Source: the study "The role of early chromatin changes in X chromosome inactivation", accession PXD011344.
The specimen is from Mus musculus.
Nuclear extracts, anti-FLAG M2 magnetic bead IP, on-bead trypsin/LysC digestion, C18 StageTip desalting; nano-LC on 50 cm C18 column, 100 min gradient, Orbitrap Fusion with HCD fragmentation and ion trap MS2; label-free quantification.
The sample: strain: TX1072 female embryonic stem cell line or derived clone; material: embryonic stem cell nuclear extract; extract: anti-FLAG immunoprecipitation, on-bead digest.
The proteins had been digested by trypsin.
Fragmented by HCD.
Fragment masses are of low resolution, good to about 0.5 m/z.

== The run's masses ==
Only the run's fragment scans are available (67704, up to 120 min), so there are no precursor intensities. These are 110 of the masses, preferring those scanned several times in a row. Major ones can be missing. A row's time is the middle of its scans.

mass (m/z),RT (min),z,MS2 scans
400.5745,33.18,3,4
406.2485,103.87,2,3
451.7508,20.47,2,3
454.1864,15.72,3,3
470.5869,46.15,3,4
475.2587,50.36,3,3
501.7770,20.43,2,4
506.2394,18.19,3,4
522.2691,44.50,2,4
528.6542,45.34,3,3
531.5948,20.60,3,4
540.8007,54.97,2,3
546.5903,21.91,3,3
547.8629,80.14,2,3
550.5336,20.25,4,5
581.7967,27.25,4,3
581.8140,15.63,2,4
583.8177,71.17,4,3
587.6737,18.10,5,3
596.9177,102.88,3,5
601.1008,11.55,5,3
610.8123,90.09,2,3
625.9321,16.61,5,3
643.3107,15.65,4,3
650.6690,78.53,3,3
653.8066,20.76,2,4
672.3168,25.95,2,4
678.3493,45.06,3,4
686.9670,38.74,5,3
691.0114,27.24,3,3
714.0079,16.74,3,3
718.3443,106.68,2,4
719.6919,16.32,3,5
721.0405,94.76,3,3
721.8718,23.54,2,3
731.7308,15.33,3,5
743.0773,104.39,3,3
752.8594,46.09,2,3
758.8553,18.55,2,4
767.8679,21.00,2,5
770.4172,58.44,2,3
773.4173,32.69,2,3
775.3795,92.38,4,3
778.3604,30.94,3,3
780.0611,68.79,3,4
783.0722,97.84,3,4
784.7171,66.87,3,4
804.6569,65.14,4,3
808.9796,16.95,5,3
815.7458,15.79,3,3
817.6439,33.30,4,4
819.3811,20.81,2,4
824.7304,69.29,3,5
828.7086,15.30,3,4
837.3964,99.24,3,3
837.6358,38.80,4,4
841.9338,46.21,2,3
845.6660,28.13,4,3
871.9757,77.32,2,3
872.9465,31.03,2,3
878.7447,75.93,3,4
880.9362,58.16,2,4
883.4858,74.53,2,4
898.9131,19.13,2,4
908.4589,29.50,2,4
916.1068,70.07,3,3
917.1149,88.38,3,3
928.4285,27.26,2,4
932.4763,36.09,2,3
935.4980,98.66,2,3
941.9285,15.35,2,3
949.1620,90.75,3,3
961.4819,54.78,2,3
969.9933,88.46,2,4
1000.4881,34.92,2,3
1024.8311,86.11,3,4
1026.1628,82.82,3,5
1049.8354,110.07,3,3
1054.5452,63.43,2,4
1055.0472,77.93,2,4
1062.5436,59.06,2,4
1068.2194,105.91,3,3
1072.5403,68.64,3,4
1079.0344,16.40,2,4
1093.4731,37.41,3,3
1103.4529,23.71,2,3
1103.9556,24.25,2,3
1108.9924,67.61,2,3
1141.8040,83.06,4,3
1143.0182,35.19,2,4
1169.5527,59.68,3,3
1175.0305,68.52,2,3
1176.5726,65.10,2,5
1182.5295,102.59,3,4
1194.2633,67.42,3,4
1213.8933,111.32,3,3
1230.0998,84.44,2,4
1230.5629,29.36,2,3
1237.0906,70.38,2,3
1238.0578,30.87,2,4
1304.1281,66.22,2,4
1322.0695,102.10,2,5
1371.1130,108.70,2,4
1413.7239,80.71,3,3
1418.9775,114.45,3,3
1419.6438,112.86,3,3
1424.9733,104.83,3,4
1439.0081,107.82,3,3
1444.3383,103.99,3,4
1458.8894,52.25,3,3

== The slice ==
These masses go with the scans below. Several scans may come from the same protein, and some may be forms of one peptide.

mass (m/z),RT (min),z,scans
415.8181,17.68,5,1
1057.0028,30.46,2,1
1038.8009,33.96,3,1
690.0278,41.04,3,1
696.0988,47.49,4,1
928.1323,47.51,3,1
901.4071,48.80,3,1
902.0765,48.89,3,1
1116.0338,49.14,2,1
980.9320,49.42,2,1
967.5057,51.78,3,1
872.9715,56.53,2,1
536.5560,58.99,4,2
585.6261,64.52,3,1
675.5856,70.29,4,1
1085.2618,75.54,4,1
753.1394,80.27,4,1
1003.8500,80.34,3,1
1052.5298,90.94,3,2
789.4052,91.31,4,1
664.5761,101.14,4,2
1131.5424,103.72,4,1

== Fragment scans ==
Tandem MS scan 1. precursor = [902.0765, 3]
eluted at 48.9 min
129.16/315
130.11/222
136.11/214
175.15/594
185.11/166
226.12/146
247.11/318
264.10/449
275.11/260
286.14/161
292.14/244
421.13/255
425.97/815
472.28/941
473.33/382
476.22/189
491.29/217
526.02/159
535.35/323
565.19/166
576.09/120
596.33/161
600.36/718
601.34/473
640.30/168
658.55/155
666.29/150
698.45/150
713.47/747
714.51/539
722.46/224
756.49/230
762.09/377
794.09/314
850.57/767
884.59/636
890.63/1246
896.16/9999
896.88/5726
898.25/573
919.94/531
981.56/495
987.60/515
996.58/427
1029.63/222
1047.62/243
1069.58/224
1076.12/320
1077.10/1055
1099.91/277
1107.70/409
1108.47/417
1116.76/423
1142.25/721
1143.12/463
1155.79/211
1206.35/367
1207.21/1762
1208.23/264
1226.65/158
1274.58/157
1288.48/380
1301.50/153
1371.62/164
Best hit: QYEMGECTRGGFCNFMHLKPISR, confident
Assigned peaks:
- 136.11: Imm-Y
- 175.15: y1
- 264.10: a2
- 275.11: b2-NH3
- 292.14: b2
- 421.13: b3
- 425.97: y7(2+)
- 472.28: y4
- 473.33: y4 M+1
- 491.29: y8(2+)
- 600.36: y5
- 713.47: y6
- 850.57: y7
- 896.16: parent-H2O(3+)
- 896.88: parent-NH3(3+)
- 981.56: y8
- 996.58: b17(2+)
- 1077.10: y19(2+)
- 1207.21: y21(2+)

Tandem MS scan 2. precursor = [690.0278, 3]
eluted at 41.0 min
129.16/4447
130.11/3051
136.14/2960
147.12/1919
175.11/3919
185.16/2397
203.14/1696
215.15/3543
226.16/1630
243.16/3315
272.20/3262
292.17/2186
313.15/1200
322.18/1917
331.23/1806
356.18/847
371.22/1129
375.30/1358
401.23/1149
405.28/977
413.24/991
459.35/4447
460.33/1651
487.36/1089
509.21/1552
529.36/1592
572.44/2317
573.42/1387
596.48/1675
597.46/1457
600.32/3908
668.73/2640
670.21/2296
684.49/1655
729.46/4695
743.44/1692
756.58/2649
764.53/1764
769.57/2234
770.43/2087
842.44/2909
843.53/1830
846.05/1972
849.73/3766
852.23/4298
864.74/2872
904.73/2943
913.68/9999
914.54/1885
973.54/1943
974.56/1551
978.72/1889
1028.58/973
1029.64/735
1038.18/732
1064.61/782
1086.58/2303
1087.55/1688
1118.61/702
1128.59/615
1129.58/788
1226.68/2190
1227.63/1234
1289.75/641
Best hit: LEQAVRLETGELEAQEPR, confident
Assigned peaks:
- 175.11: y1
- 215.15: a2
- 243.16: b2
- 272.20: y2
- 371.22: b3
- 401.23: y3
- 529.36: y4
- 600.32: y5
- 729.46: y6
- 764.53: y13(2+)
- 842.44: y7
- 843.53: y7 M+1
- 849.73: y15(2+)
- 913.68: y16(2+)
- 1028.58: y9
- 1029.64: y9 M+1
- 1129.58: y10
- 1226.68: b11
- 1227.63: b11 M+1

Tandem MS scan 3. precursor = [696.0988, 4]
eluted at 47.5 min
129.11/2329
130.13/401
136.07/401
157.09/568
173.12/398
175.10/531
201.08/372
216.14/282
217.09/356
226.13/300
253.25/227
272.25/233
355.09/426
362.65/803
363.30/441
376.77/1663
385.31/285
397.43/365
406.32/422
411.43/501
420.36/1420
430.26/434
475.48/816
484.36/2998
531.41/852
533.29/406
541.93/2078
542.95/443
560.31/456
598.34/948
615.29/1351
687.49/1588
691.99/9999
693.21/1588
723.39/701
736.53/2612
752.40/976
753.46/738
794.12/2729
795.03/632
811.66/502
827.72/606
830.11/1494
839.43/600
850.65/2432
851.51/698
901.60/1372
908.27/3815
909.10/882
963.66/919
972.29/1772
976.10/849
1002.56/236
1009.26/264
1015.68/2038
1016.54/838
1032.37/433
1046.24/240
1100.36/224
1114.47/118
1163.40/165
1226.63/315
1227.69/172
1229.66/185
Best hit: LRDTEHSQDLDSALLRLEEEQQR, confident
Assigned peaks:
- 157.09: y1-H2O
- 175.10: y1
- 216.14: y3(2+)
- 253.25: b2-NH3
- 376.77: b6(2+)
- 385.31: b3
- 420.36: b7(2+)
- 484.36: b8(2+)
- 541.93: b9(2+)
- 560.31: y4
- 598.34: b10(2+) or b5-NH3
- 615.29: b5
- 691.99: parent-H2O(4+)
- 736.53: y12(2+)
- 752.40: b6
- 794.12: y13(2+)
- 839.43: b7
- 850.65: y14(2+)
- 908.27: y15(2+)
- 972.29: y16(2+)
- 1015.68: y17(2+)

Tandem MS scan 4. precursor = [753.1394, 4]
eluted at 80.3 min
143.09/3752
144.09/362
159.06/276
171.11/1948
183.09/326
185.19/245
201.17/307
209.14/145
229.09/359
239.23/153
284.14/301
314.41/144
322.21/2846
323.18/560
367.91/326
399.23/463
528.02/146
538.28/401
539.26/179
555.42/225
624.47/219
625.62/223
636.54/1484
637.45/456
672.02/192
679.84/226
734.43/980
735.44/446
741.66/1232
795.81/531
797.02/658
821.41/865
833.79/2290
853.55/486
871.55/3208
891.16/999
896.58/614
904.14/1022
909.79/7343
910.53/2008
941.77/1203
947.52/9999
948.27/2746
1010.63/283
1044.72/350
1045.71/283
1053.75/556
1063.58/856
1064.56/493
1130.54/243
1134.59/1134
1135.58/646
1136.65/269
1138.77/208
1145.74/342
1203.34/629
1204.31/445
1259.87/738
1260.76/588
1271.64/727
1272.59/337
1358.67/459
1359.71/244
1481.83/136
Best hit: AVIDLNNRWFNGQPIHAELSPVTDFR, confident
Assigned peaks:
- 143.09: a2
- 159.06: Imm-W
- 171.11: b2
- 284.14: b3
- 322.21: y2
- 367.91: y6(2+)
- 399.23: b4
- 538.28: y4
- 539.26: y4 M+1
- 636.54: y11(2+)
- 734.43: y6
- 735.44: y6 M+1
- 741.66: y13(2+)
- 821.41: y7
- 833.79: y21(3+) or y15(2+)
- 871.55: y22(3+)
- 891.16: y16(2+)
- 896.58: b8
- 909.79: y23(3+)
- 947.52: y24(3+)
- 1063.58: y9
- 1134.59: y10
- 1138.77: b20(2+)
- 1271.64: y11
- 1272.59: y11 M+1
- 1481.83: y13

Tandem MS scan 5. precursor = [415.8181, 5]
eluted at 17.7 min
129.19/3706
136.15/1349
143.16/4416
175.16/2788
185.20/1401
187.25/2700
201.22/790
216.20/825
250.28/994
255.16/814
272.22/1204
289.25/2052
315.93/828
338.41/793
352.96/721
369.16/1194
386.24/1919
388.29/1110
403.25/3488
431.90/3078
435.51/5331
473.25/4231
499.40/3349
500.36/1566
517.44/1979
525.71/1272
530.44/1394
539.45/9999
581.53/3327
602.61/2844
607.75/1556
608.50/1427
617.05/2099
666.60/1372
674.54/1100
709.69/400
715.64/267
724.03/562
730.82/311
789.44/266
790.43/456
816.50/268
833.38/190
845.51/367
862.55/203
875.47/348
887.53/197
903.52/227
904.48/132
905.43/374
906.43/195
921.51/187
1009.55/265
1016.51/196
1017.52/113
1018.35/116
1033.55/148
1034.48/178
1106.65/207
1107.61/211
Best hit: FRREEDAEKAVIDLNNR, confident
Assigned peaks:
- 175.16: y1
- 272.22: y2-NH3
- 289.25: y2
- 386.24: y3-NH3
- 388.29: b9(3+)
- 403.25: y3
- 517.44: b8(2+)
- 539.45: y14(3+)
- 581.53: b9(2+)
- 607.75: b10-H2O(2+)
- 617.05: b10(2+)
- 666.60: b11(2+)
- 816.50: b6-NH3
- 833.38: b6
- 1033.55: b8

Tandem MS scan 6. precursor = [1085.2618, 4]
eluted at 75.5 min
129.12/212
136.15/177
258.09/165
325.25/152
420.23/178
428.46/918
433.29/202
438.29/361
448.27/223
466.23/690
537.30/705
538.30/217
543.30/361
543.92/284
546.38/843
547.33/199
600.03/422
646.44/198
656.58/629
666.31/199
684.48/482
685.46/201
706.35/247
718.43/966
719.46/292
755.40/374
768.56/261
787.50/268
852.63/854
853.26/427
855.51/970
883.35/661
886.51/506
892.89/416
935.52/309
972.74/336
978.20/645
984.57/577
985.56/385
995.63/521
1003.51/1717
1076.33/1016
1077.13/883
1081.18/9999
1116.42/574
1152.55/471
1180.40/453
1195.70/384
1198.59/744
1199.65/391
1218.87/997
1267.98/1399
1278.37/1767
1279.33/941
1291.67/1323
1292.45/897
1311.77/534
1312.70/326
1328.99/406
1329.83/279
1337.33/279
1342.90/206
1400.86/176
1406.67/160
Best hit: EGAAHAFAQYNMDQFTPVKIEGYDDQVLITEHGDLGNSR with an M+1 precursor, likely; alternatively EGAAHAFAQYNMDQFTPVKIEGYDDQ[+0.9840]VLITEHGDLGNSR, unlikely
Assigned peaks (best match):
- 136.15: Imm-Y
- 258.09: b3
- 428.46: y8(2+)
- 433.29: y4
- 438.29: a5
- 448.27: b5-H2O
- 466.23: b5
- 537.30: b6
- 538.30: b6 M+1
- 543.30: y10(2+)
- 546.38: y5
- 547.33: y5 M+1
- 600.03: y11(2+)
- 684.48: b7
- 685.46: b7 M+1
- 718.43: y7
- 719.46: y7 M+1
- 755.40: b8
- 852.63: y23(3+)
- 855.51: y8
- 984.57: y9
- 985.56: y9 M+1
- 1180.40: y21(2+)
- 1198.59: y11
- 1199.65: y11 M+1
- 1218.87: y32(3+)
- 1267.98: y33(3+)
- 1278.37: y23(2+)
- 1291.67: b12
- 1311.77: y12
- 1312.70: y12 M+1
- 1328.99: y24(2+)
- 1342.90: b24(2+)
- 1406.67: b13

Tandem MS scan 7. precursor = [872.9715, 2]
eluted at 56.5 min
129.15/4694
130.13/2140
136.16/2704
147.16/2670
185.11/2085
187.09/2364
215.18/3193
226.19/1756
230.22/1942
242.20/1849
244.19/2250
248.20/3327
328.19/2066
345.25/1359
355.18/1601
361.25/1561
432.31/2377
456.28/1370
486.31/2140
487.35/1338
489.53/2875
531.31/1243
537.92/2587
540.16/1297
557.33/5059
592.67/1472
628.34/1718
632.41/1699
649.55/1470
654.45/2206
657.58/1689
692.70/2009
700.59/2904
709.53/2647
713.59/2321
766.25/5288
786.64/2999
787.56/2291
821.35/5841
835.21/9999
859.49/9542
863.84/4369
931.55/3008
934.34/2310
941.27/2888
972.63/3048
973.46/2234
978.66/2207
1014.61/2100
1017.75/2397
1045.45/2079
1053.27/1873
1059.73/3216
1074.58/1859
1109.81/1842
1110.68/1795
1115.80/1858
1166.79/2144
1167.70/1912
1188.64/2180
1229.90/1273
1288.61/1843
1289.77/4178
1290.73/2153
Best hit: DVLQTEKAEVAEALTK, confident
Assigned peaks:
- 129.15: y1-H2O
- 147.16: y1
- 187.09: a2
- 215.18: b2
- 230.22: y2-H2O
- 248.20: y2
- 328.19: b3
- 361.25: y3
- 432.31: y4
- 456.28: b4
- 557.33: b5
- 632.41: y6
- 709.53: y13(2+)
- 766.25: y14(2+)
- 863.84: parent-H2O(2+)
- 931.55: y9
- 1014.61: b9
- 1059.73: y10
- 1188.64: y11
- 1289.77: y12
- 1290.73: y12 M+1

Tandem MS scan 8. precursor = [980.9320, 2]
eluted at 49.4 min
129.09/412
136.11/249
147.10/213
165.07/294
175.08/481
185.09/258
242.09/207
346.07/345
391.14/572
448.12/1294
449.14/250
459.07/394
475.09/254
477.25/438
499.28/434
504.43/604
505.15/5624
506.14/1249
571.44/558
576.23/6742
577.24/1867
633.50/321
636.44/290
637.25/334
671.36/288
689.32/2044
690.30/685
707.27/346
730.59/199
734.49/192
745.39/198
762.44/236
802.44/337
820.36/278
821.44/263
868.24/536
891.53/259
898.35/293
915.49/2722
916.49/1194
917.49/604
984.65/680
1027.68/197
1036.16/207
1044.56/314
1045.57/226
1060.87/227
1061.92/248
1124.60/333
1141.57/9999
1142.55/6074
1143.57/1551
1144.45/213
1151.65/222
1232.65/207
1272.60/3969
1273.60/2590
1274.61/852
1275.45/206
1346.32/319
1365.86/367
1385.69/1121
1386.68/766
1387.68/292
Best hit: CS[-18.0106]VCGGAIM[+15.9949]PEPGQEETVR, unlikely; alternatively CS[-18.0106]VCGGAM[+15.9949]IPEPGQEETVR, unlikely
The peaks leave doubt about the order of one residue pair.
Assigned peaks (best match):
- 175.08: y1
- 504.43: y4
- 571.44: y10(2+)
- 633.50: y5
- 802.44: b9-H2O
- 820.36: b9
- 915.49: y8
- 916.49: y8 M+1
- 1044.56: y9
- 1045.57: y9 M+1
- 1124.60: y10-NH3
- 1141.57: y10
- 1142.55: y10 M+1

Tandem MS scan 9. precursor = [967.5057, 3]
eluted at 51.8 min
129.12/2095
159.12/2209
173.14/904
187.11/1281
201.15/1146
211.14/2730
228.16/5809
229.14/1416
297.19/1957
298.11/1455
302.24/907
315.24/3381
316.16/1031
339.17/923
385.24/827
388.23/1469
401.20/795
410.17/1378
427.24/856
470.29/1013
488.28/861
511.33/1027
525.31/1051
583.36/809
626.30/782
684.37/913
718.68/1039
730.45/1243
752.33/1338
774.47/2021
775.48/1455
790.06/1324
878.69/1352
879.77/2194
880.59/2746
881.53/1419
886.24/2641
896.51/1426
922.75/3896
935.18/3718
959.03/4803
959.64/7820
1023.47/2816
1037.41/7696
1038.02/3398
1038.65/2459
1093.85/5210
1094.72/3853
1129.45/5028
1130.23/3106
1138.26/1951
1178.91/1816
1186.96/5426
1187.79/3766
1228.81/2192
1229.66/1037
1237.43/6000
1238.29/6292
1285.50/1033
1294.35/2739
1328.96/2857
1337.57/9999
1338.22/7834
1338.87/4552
Best hit: VQSLTDALTQSSASLSSTQDKNLHLQK, confident
Assigned peaks:
- 129.12: y1-H2O
- 211.14: b2-NH3
- 228.16: b2
- 297.19: b3-H2O
- 315.24: b3
- 388.23: y3
- 410.17: b4-H2O
- 511.33: b5-H2O
- 525.31: y4
- 626.30: b6-H2O
- 752.33: y6 or b15(2+)
- 880.59: y7
- 881.53: y7 M+1
- 922.75: y17(2+)
- 1037.41: y19(2+)
- 1093.85: y20(2+)
- 1129.45: y21(2+)
- 1186.96: y22(2+)
- 1237.43: y23(2+)
- 1337.57: y25(2+)

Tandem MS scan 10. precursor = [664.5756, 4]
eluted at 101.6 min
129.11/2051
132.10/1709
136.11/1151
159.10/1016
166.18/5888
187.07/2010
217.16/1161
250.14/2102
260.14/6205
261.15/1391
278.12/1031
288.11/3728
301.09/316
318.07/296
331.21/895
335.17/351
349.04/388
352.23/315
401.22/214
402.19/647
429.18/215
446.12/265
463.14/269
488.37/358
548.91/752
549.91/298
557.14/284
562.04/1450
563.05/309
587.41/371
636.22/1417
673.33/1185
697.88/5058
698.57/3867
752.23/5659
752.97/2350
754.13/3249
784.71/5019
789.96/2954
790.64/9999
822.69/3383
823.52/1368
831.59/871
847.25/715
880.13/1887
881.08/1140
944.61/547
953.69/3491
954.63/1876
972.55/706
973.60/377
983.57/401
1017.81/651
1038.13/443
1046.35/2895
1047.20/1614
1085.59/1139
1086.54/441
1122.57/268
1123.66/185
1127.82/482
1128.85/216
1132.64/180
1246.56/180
Best hit: TWNYGQFDHGVLDACLYILDRR, confident
Assigned peaks:
- 136.11: Imm-Y
- 159.10: Imm-W
- 166.18: y2(2+)
- 260.14: a2
- 288.11: b2
- 331.21: y2
- 402.19: b3
- 429.18: y3-NH3
- 446.12: y3
- 548.91: y14(3+)
- 562.04: y9(2+)
- 636.22: y16(3+)
- 697.88: y18(3+)
- 752.23: y19(3+)
- 754.13: y13(2+)
- 822.69: y14(2+)
- 880.13: y15(2+)
- 944.61: y16-H2O(2+)
- 953.69: y16(2+)
- 983.57: b17-H2O(2+)
- 1017.81: y17(2+)
- 1046.35: y18(2+)
- 1122.57: y9
- 1123.66: y9 M+1
- 1127.82: y19(2+)

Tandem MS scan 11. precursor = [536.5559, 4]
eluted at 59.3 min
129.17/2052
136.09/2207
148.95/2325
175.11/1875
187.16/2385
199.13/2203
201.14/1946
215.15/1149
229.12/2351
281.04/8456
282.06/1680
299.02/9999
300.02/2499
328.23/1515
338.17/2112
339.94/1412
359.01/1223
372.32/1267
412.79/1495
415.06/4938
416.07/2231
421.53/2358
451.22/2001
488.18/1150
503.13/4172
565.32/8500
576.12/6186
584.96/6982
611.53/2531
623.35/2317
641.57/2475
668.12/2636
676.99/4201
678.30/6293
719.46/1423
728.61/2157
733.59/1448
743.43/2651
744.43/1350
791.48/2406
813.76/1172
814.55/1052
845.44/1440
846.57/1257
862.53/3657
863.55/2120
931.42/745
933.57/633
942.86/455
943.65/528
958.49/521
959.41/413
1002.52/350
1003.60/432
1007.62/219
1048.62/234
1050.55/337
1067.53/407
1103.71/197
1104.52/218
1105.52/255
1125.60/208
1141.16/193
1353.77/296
Best hit: LHNK[+14.0157]PTFSQTIALLNIYR, confident
Assigned peaks:
- 136.09: Imm-Y
- 175.11: y1
- 338.17: y2
- 339.94: y5(2+)
- 451.22: y3
- 565.32: y4
- 584.96: b10(2+)
- 641.57: b11(2+)
- 668.12: b12-H2O(2+)
- 676.99: b12(2+)
- 678.30: y5
- 733.59: b13(2+)
- 791.48: y6
- 845.44: y7-NH3
- 862.53: y7
- 863.55: y7 M+1
- 958.49: y8-NH3
- 1050.55: b9-NH3
- 1067.53: b9

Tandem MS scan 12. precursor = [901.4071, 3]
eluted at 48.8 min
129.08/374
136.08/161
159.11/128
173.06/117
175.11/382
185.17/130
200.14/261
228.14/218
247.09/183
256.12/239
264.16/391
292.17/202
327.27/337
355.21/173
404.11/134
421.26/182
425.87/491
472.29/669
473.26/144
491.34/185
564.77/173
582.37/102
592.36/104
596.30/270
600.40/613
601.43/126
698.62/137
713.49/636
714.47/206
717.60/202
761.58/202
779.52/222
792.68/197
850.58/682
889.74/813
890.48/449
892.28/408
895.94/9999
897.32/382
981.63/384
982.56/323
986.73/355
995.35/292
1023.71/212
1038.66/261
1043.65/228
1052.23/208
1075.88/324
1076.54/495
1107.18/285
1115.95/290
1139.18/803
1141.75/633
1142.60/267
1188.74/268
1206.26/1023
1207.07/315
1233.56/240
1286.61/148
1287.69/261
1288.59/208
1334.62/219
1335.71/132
Best hit: QYEM[+15.9949]GE[-18.0106]CTRGGFCNFMHLKPISR, unlikely; alternatively QYEM[+15.9949]GECT[-18.0106]RGGFCNFMHLKPISR, unlikely
The site of the modification is ambiguous.
Assigned peaks (best match):
- 136.08: Imm-Y
- 175.11: y1
- 264.16: a2
- 292.17: b2
- 425.87: y7(2+)
- 472.29: y4
- 473.26: y4 M+1
- 600.40: y5
- 601.43: y5 M+1
- 713.49: y6
- 714.47: y6 M+1
- 850.58: y7
- 981.63: y8
- 995.35: b17(2+)
- 1115.95: b19(2+)
- 1141.75: y20(2+)
- 1206.26: y21(2+)
- 1287.69: y22(2+)

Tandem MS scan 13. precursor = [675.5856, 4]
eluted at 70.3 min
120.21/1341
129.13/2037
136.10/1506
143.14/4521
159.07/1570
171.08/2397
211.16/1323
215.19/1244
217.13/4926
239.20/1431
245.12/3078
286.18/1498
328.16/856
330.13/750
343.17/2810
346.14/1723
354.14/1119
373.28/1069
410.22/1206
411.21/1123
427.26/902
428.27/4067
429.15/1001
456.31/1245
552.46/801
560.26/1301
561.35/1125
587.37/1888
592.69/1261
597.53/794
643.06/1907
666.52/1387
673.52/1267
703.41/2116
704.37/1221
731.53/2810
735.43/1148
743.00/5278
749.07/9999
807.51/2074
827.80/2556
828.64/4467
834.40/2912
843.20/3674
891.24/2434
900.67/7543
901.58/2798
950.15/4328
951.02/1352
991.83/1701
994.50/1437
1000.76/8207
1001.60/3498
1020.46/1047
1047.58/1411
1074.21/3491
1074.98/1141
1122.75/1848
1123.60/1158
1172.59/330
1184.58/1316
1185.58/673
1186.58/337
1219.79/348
Best hit: GLDGIPFTVDATSQIHCIEDFHRK, confident
Assigned peaks:
- 120.21: Imm-F
- 129.13: y1-H2O
- 143.14: a2
- 171.08: b2
- 286.18: b3
- 343.17: b4
- 456.31: b5
- 587.37: y4
- 749.07: y19(3+)
- 807.51: y13(2+)
- 843.20: y14(2+)
- 900.67: y15(2+)
- 950.15: y16(2+)
- 1000.76: y17(2+)
- 1047.58: y8
- 1074.21: y18(2+)
- 1122.75: y19(2+)
- 1184.58: y9
- 1185.58: y9 M+1

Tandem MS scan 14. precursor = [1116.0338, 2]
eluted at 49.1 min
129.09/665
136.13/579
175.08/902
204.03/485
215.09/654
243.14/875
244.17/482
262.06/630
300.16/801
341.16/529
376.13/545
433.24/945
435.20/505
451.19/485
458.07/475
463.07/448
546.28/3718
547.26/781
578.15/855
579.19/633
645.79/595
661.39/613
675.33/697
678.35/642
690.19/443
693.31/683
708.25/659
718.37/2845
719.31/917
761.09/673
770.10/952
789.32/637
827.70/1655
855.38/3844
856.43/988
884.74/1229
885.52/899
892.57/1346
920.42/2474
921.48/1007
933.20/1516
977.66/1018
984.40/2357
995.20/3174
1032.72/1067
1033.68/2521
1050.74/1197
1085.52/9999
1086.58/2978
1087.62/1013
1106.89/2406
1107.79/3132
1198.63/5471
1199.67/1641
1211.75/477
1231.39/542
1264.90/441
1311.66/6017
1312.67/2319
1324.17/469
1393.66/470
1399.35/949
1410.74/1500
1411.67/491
Best hit: IEGYDDQVLITEHGDLGNSR, confident
Assigned peaks:
- 136.13: Imm-Y
- 175.08: y1
- 215.09: a2
- 243.14: b2
- 262.06: y2
- 300.16: b3
- 376.13: y3
- 433.24: y4
- 435.20: a4
- 546.28: y5
- 547.26: y5 M+1
- 578.15: b5
- 661.39: y6
- 675.33: b6-H2O
- 693.31: b6
- 718.37: y7
- 719.31: y7 M+1
- 761.09: y14-H2O(2+)
- 770.10: y14(2+)
- 827.70: y15(2+)
- 855.38: y8
- 856.43: y8 M+1
- 892.57: a8
- 920.42: b8
- 921.48: b8 M+1
- 984.40: y9
- 995.20: y18(2+)
- 1033.68: b9
- 1050.74: y19-H2O(2+)
- 1085.52: y10
- 1086.58: y10 M+1
- 1106.89: parent-H2O(2+)
- 1198.63: y11
- 1199.67: y11 M+1
- 1311.66: y12
- 1312.67: y12 M+1
- 1393.66: y13-NH3
- 1410.74: y13
- 1411.67: y13 M+1

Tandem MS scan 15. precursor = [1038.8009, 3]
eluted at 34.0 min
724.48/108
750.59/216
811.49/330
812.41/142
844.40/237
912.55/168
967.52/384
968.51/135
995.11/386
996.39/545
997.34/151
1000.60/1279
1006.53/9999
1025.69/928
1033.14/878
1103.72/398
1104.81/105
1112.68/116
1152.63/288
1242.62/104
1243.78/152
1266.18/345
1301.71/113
Best hit: RKISNDMEEMCGILDLYMYEDLNYR, possible
Assigned peaks:
- 1006.53: y16(2+) or b17(2+)
- 1033.14: parent-H2O(3+)

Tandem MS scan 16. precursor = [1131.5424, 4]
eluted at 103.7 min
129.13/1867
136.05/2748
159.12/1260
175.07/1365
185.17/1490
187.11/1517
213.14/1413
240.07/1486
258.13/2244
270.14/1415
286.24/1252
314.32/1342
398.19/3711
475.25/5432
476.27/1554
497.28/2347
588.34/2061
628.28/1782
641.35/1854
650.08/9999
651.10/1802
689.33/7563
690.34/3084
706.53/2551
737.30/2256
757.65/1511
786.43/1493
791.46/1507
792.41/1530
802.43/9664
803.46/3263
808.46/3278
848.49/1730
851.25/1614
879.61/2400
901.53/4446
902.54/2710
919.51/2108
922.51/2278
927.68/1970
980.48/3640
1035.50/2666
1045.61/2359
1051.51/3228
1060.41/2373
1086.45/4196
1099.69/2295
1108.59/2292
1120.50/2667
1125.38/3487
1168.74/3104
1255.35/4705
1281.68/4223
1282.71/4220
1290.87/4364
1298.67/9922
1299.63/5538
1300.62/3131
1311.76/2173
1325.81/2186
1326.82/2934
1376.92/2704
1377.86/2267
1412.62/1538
Best hit: no reliable match

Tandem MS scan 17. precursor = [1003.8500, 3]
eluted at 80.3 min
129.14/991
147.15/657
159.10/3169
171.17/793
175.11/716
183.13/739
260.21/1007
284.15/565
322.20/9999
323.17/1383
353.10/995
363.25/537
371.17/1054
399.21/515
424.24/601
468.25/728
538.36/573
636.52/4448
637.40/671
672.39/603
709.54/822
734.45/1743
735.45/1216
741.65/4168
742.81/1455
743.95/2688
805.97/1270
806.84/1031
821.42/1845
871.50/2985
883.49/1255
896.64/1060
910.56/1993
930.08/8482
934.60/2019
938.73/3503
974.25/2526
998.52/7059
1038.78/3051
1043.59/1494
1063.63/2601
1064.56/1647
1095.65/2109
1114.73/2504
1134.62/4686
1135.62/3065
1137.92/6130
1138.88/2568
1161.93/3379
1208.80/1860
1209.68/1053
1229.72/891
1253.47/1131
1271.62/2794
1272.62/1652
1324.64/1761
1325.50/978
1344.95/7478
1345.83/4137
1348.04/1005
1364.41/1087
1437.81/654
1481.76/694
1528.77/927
Same neutral mass as scan 4, at another charge and at about the same time. The peaks in common include that scan's y7, y9, y10, y11, y11(2+), y13, y13(2+) and y22(3+).
Best hit: AVIDLNNRWFNGQPIHAELSPVTDFR, confident
Assigned peaks:
- 159.10: Imm-W
- 171.17: b2
- 175.11: y1
- 284.15: b3
- 322.20: y2
- 371.17: a4 or b7(2+)
- 399.21: b4
- 468.25: y8(2+)
- 538.36: y4
- 636.52: y11(2+)
- 672.39: b11(2+)
- 734.45: y6
- 741.65: y13(2+)
- 821.42: y7
- 871.50: y22(3+)
- 896.64: b8
- 934.60: y8
- 938.73: b16(2+)
- 974.25: b17(2+)
- 1038.78: b18(2+)
- 1063.63: y9
- 1134.62: y10
- 1229.72: b10
- 1271.62: y11
- 1272.62: y11 M+1
- 1344.95: b24(2+)
- 1481.76: y13
- 1528.77: b13

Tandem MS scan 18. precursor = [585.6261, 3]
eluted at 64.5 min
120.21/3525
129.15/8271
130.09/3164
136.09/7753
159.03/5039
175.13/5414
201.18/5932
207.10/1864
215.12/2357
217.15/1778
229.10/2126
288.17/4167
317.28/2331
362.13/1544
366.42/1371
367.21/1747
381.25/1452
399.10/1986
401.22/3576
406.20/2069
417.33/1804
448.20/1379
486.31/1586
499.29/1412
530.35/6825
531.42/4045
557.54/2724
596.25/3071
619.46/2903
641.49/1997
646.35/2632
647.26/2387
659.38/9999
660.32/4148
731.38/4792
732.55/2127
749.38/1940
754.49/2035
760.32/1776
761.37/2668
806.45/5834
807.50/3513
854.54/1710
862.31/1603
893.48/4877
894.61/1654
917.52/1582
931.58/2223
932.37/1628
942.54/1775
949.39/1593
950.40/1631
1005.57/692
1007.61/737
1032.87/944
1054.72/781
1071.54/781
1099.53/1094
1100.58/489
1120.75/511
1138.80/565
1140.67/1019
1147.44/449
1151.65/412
Best hit: LKADTSDMSFEELLR, confident
Assigned peaks:
- 120.21: Imm-F
- 175.13: y1
- 201.18: y3(2+)
- 288.17: y2
- 366.42: b7(2+)
- 401.22: y3
- 530.35: y4
- 659.38: y5
- 660.32: y5 M+1
- 731.38: b7
- 732.55: b7 M+1
- 806.45: y6
- 807.50: y6 M+1
- 862.31: b8
- 893.48: y7
- 894.61: y7 M+1
- 949.39: b9
- 1007.61: y8-NH3

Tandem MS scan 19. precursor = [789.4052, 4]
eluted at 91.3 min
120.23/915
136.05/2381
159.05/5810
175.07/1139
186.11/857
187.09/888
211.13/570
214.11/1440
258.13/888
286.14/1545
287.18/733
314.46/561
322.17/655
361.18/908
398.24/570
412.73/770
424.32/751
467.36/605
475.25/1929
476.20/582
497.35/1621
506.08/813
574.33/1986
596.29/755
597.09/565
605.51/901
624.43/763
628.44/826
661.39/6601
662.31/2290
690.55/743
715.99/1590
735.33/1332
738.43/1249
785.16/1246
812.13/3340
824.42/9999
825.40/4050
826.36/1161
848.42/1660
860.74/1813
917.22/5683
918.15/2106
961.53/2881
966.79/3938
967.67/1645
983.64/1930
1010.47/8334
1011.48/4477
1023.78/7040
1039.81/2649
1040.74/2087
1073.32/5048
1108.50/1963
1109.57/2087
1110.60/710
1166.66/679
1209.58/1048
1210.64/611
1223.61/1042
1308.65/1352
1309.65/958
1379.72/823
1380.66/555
Best hit: YNREGDLLFTVAKDPIVNVWYSVNGER, confident
Assigned peaks:
- 120.23: Imm-F
- 136.05: Imm-Y
- 159.05: Imm-W
- 175.07: y1
- 286.14: y2-H2O
- 361.18: y3
- 412.73: y7(2+)
- 475.25: y4
- 476.20: y4 M+1
- 574.33: y5
- 605.51: b10(2+)
- 661.39: y6
- 662.31: y6 M+1
- 690.55: b12(2+)
- 715.99: b19(3+)
- 735.33: b6
- 785.16: parent-H2O(4+)
- 812.13: b14(2+)
- 824.42: y7
- 825.40: y7 M+1
- 848.42: b7
- 860.74: b15(2+)
- 917.22: b16(2+)
- 961.53: b8
- 966.79: b17(2+)
- 1010.47: y8
- 1011.48: y8 M+1
- 1023.78: b18(2+)
- 1073.32: b19(2+)
- 1108.50: b9
- 1109.57: y9
- 1110.60: y9 M+1
- 1209.58: b10
- 1223.61: y10
- 1308.65: b11
- 1309.65: b11 M+1
- 1379.72: b12
- 1380.66: b12 M+1

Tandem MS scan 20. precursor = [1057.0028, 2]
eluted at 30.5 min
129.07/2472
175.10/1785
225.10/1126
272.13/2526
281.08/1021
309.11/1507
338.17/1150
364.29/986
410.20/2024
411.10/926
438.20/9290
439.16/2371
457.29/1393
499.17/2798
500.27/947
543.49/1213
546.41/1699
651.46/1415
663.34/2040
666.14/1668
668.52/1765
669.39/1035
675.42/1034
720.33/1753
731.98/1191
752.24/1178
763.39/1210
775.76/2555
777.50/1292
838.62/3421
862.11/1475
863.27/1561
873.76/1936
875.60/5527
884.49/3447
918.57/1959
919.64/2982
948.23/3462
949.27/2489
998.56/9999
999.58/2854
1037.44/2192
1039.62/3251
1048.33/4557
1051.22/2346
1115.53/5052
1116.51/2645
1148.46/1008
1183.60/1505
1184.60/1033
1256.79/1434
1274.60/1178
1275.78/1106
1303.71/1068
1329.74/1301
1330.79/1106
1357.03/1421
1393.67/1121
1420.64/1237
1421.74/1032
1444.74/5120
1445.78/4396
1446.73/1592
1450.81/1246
Best hit: GGGHEPQGPLGQPPEEELER, confident
Assigned peaks:
- 175.10: y1
- 281.08: a4
- 309.11: b4
- 410.20: a5
- 438.20: b5
- 439.16: b5 M+1
- 546.41: y4
- 663.34: b7
- 675.42: y5
- 720.33: b8
- 838.62: y15(2+)
- 884.49: y7-NH3
- 998.56: y8
- 999.58: y8 M+1
- 1048.33: parent-H2O(2+)
- 1115.53: b12
- 1116.51: b12 M+1
- 1183.60: y10
- 1184.60: y10 M+1
- 1393.67: y12
- 1420.64: b15-H2O
- 1421.74: b15-H2O M+1
- 1450.81: y13

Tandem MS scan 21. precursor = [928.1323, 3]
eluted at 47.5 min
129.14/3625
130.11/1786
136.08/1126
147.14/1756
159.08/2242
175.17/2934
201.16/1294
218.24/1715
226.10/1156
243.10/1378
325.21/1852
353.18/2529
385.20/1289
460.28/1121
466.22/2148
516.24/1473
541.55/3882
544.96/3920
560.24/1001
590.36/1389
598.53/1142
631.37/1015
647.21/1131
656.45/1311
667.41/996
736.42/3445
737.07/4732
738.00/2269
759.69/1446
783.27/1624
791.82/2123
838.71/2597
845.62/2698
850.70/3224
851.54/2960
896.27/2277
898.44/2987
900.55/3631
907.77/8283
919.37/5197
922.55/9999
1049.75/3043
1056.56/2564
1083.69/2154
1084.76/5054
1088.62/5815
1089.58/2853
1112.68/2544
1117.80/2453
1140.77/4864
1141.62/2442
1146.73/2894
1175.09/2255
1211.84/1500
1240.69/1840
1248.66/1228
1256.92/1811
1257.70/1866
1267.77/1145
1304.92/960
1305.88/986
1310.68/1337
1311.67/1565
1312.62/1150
Best hit: LRDTEHSQDLDSALLRLEEEQQR with an M+1 precursor, probable
Assigned peaks:
- 175.17: y1
- 385.20: b3
- 466.22: y7(2+)
- 541.55: b9(2+)
- 560.24: y4
- 598.53: b10(2+)
- 736.42: y12(2+)
- 791.82: b14(2+)
- 850.70: y14(2+)
- 907.77: y15(2+)
- 1256.92: y21(2+)
- 1310.68: b11

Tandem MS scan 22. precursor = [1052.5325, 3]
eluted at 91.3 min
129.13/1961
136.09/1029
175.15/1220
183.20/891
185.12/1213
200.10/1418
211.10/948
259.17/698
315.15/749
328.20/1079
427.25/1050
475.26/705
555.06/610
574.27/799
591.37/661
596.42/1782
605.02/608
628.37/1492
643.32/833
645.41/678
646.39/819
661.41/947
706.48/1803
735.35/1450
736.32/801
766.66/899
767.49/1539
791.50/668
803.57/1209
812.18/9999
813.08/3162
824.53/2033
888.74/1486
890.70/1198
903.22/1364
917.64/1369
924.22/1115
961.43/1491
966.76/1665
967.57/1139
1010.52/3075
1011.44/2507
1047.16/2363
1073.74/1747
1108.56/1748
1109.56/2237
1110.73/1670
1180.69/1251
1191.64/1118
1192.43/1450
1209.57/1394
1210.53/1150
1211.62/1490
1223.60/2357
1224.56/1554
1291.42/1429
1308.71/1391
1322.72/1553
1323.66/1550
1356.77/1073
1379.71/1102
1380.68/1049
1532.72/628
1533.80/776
Against scan 19, the neutral mass is about 0.98 Da heavier. Shared peaks include scan 19's b19(2+), y1, y4, y5, y6, y7, y8 and y9.
Best hit: YNREGDLLFTVAKDPIVN[+0.9840]VWYSVNGER, likely
Assigned peaks:
- 136.09: Imm-Y
- 175.15: y1
- 475.26: y4
- 574.27: y5
- 643.32: y6-H2O
- 661.41: y6
- 735.35: b6
- 736.32: b6 M+1
- 767.49: y13(2+)
- 812.18: b14(2+)
- 824.53: y7
- 961.43: b8
- 966.76: b17(2+)
- 1010.52: y8
- 1011.44: y8 M+1
- 1073.74: b19(2+)
- 1108.56: b9
- 1109.56: y9
- 1110.73: y9 M+1
- 1191.64: b10-H2O
- 1209.57: b10
- 1210.53: b10 M+1
- 1211.62: y21(2+)
- 1224.56: y10
- 1308.71: b11
- 1323.66: y11
- 1379.71: b12
- 1380.68: b12 M+1
- 1533.80: y13

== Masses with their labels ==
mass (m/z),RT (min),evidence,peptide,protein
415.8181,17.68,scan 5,FRREEDAEKAVIDLNNR,U2af1
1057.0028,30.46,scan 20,GGGHEPQGPLGQPPEEELER,Trip6
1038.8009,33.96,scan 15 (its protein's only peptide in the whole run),RKISNDMEEMCGILDLYMYEDLNYR (uncertain),"Disks large homolog 5 N-terminal domain-containing protein (Q9CU95), if the peptide is right (rests on one peptide)"
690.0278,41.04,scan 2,LEQAVRLETGELEAQEPR,Crocc
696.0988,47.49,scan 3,LRDTEHSQDLDSALLRLEEEQQR,Crocc
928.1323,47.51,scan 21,LRDTEHSQDLDSALLRLEEEQQR with an M+1 precursor,Crocc
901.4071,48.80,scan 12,QYEM[+15.9949]GE[-18.0106]CTRGGFCNFMHLKPISR (only a guess),"U2af1, if the peptide is right"
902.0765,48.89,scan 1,QYEMGECTRGGFCNFMHLKPISR,U2af1
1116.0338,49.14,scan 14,IEGYDDQVLITEHGDLGNSR,Capza1
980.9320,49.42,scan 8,CS[-18.0106]VCGGAIM[+15.9949]PEPGQEETVR (only a guess),"Trip6, if the peptide is right"
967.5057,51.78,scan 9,VQSLTDALTQSSASLSSTQDKNLHLQK,Crocc
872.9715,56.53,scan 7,DVLQTEKAEVAEALTK,Crocc
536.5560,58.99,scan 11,LHNK[+14.0157]PTFSQTIALLNIYR,U2af1
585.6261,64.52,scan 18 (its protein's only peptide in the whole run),LKADTSDMSFEELLR,Rrp36 (rests on one peptide)
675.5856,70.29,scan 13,GLDGIPFTVDATSQIHCIEDFHRK,Trip6
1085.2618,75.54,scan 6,EGAAHAFAQYNMDQFTPVKIEGYDDQVLITEHGDLGNSR with an M+1 precursor (modification uncertain),Capza1
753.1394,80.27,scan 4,AVIDLNNRWFNGQPIHAELSPVTDFR,U2af1
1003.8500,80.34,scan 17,AVIDLNNRWFNGQPIHAELSPVTDFR,U2af1
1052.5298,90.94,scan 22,YNREGDLLFTVAKDPIVN[+0.9840]VWYSVNGER (uncertain),"Eif3i, if the peptide is right"
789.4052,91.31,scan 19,YNREGDLLFTVAKDPIVNVWYSVNGER,Eif3i
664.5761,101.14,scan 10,TWNYGQFDHGVLDACLYILDRR,Tgm1
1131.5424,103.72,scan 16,unassigned,-

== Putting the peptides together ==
- Scans 1, 4, 5, 11 and 17: 4 peptides of Splicing factor U2AF 35 kDa subunit (U2af1, Q9D883). These scans cover residues 36-53, 117-151 and 157-179 of its 239 residues. Scan 12 may belong here too.
- Scans 2, 3, 7, 9 and 21: 4 peptides of Rootletin (Crocc, Q8CJ40). These scans cover residues 120-137, 208-230, 698-713 and 1721-1747 of its 2009 residues.
- Scans 6 and 14: 2 peptides of F-actin-capping protein subunit alpha-1 (Capza1, P47753). These scans cover residues 48-86 of its 286 residues.
- Scans 13 and 20: 2 peptides of Thyroid receptor-interacting protein 6 (Trip6, Q9Z1Y4). These scans cover residues 243-262 and 375-398 of its 480 residues. Scan 8 may belong here too.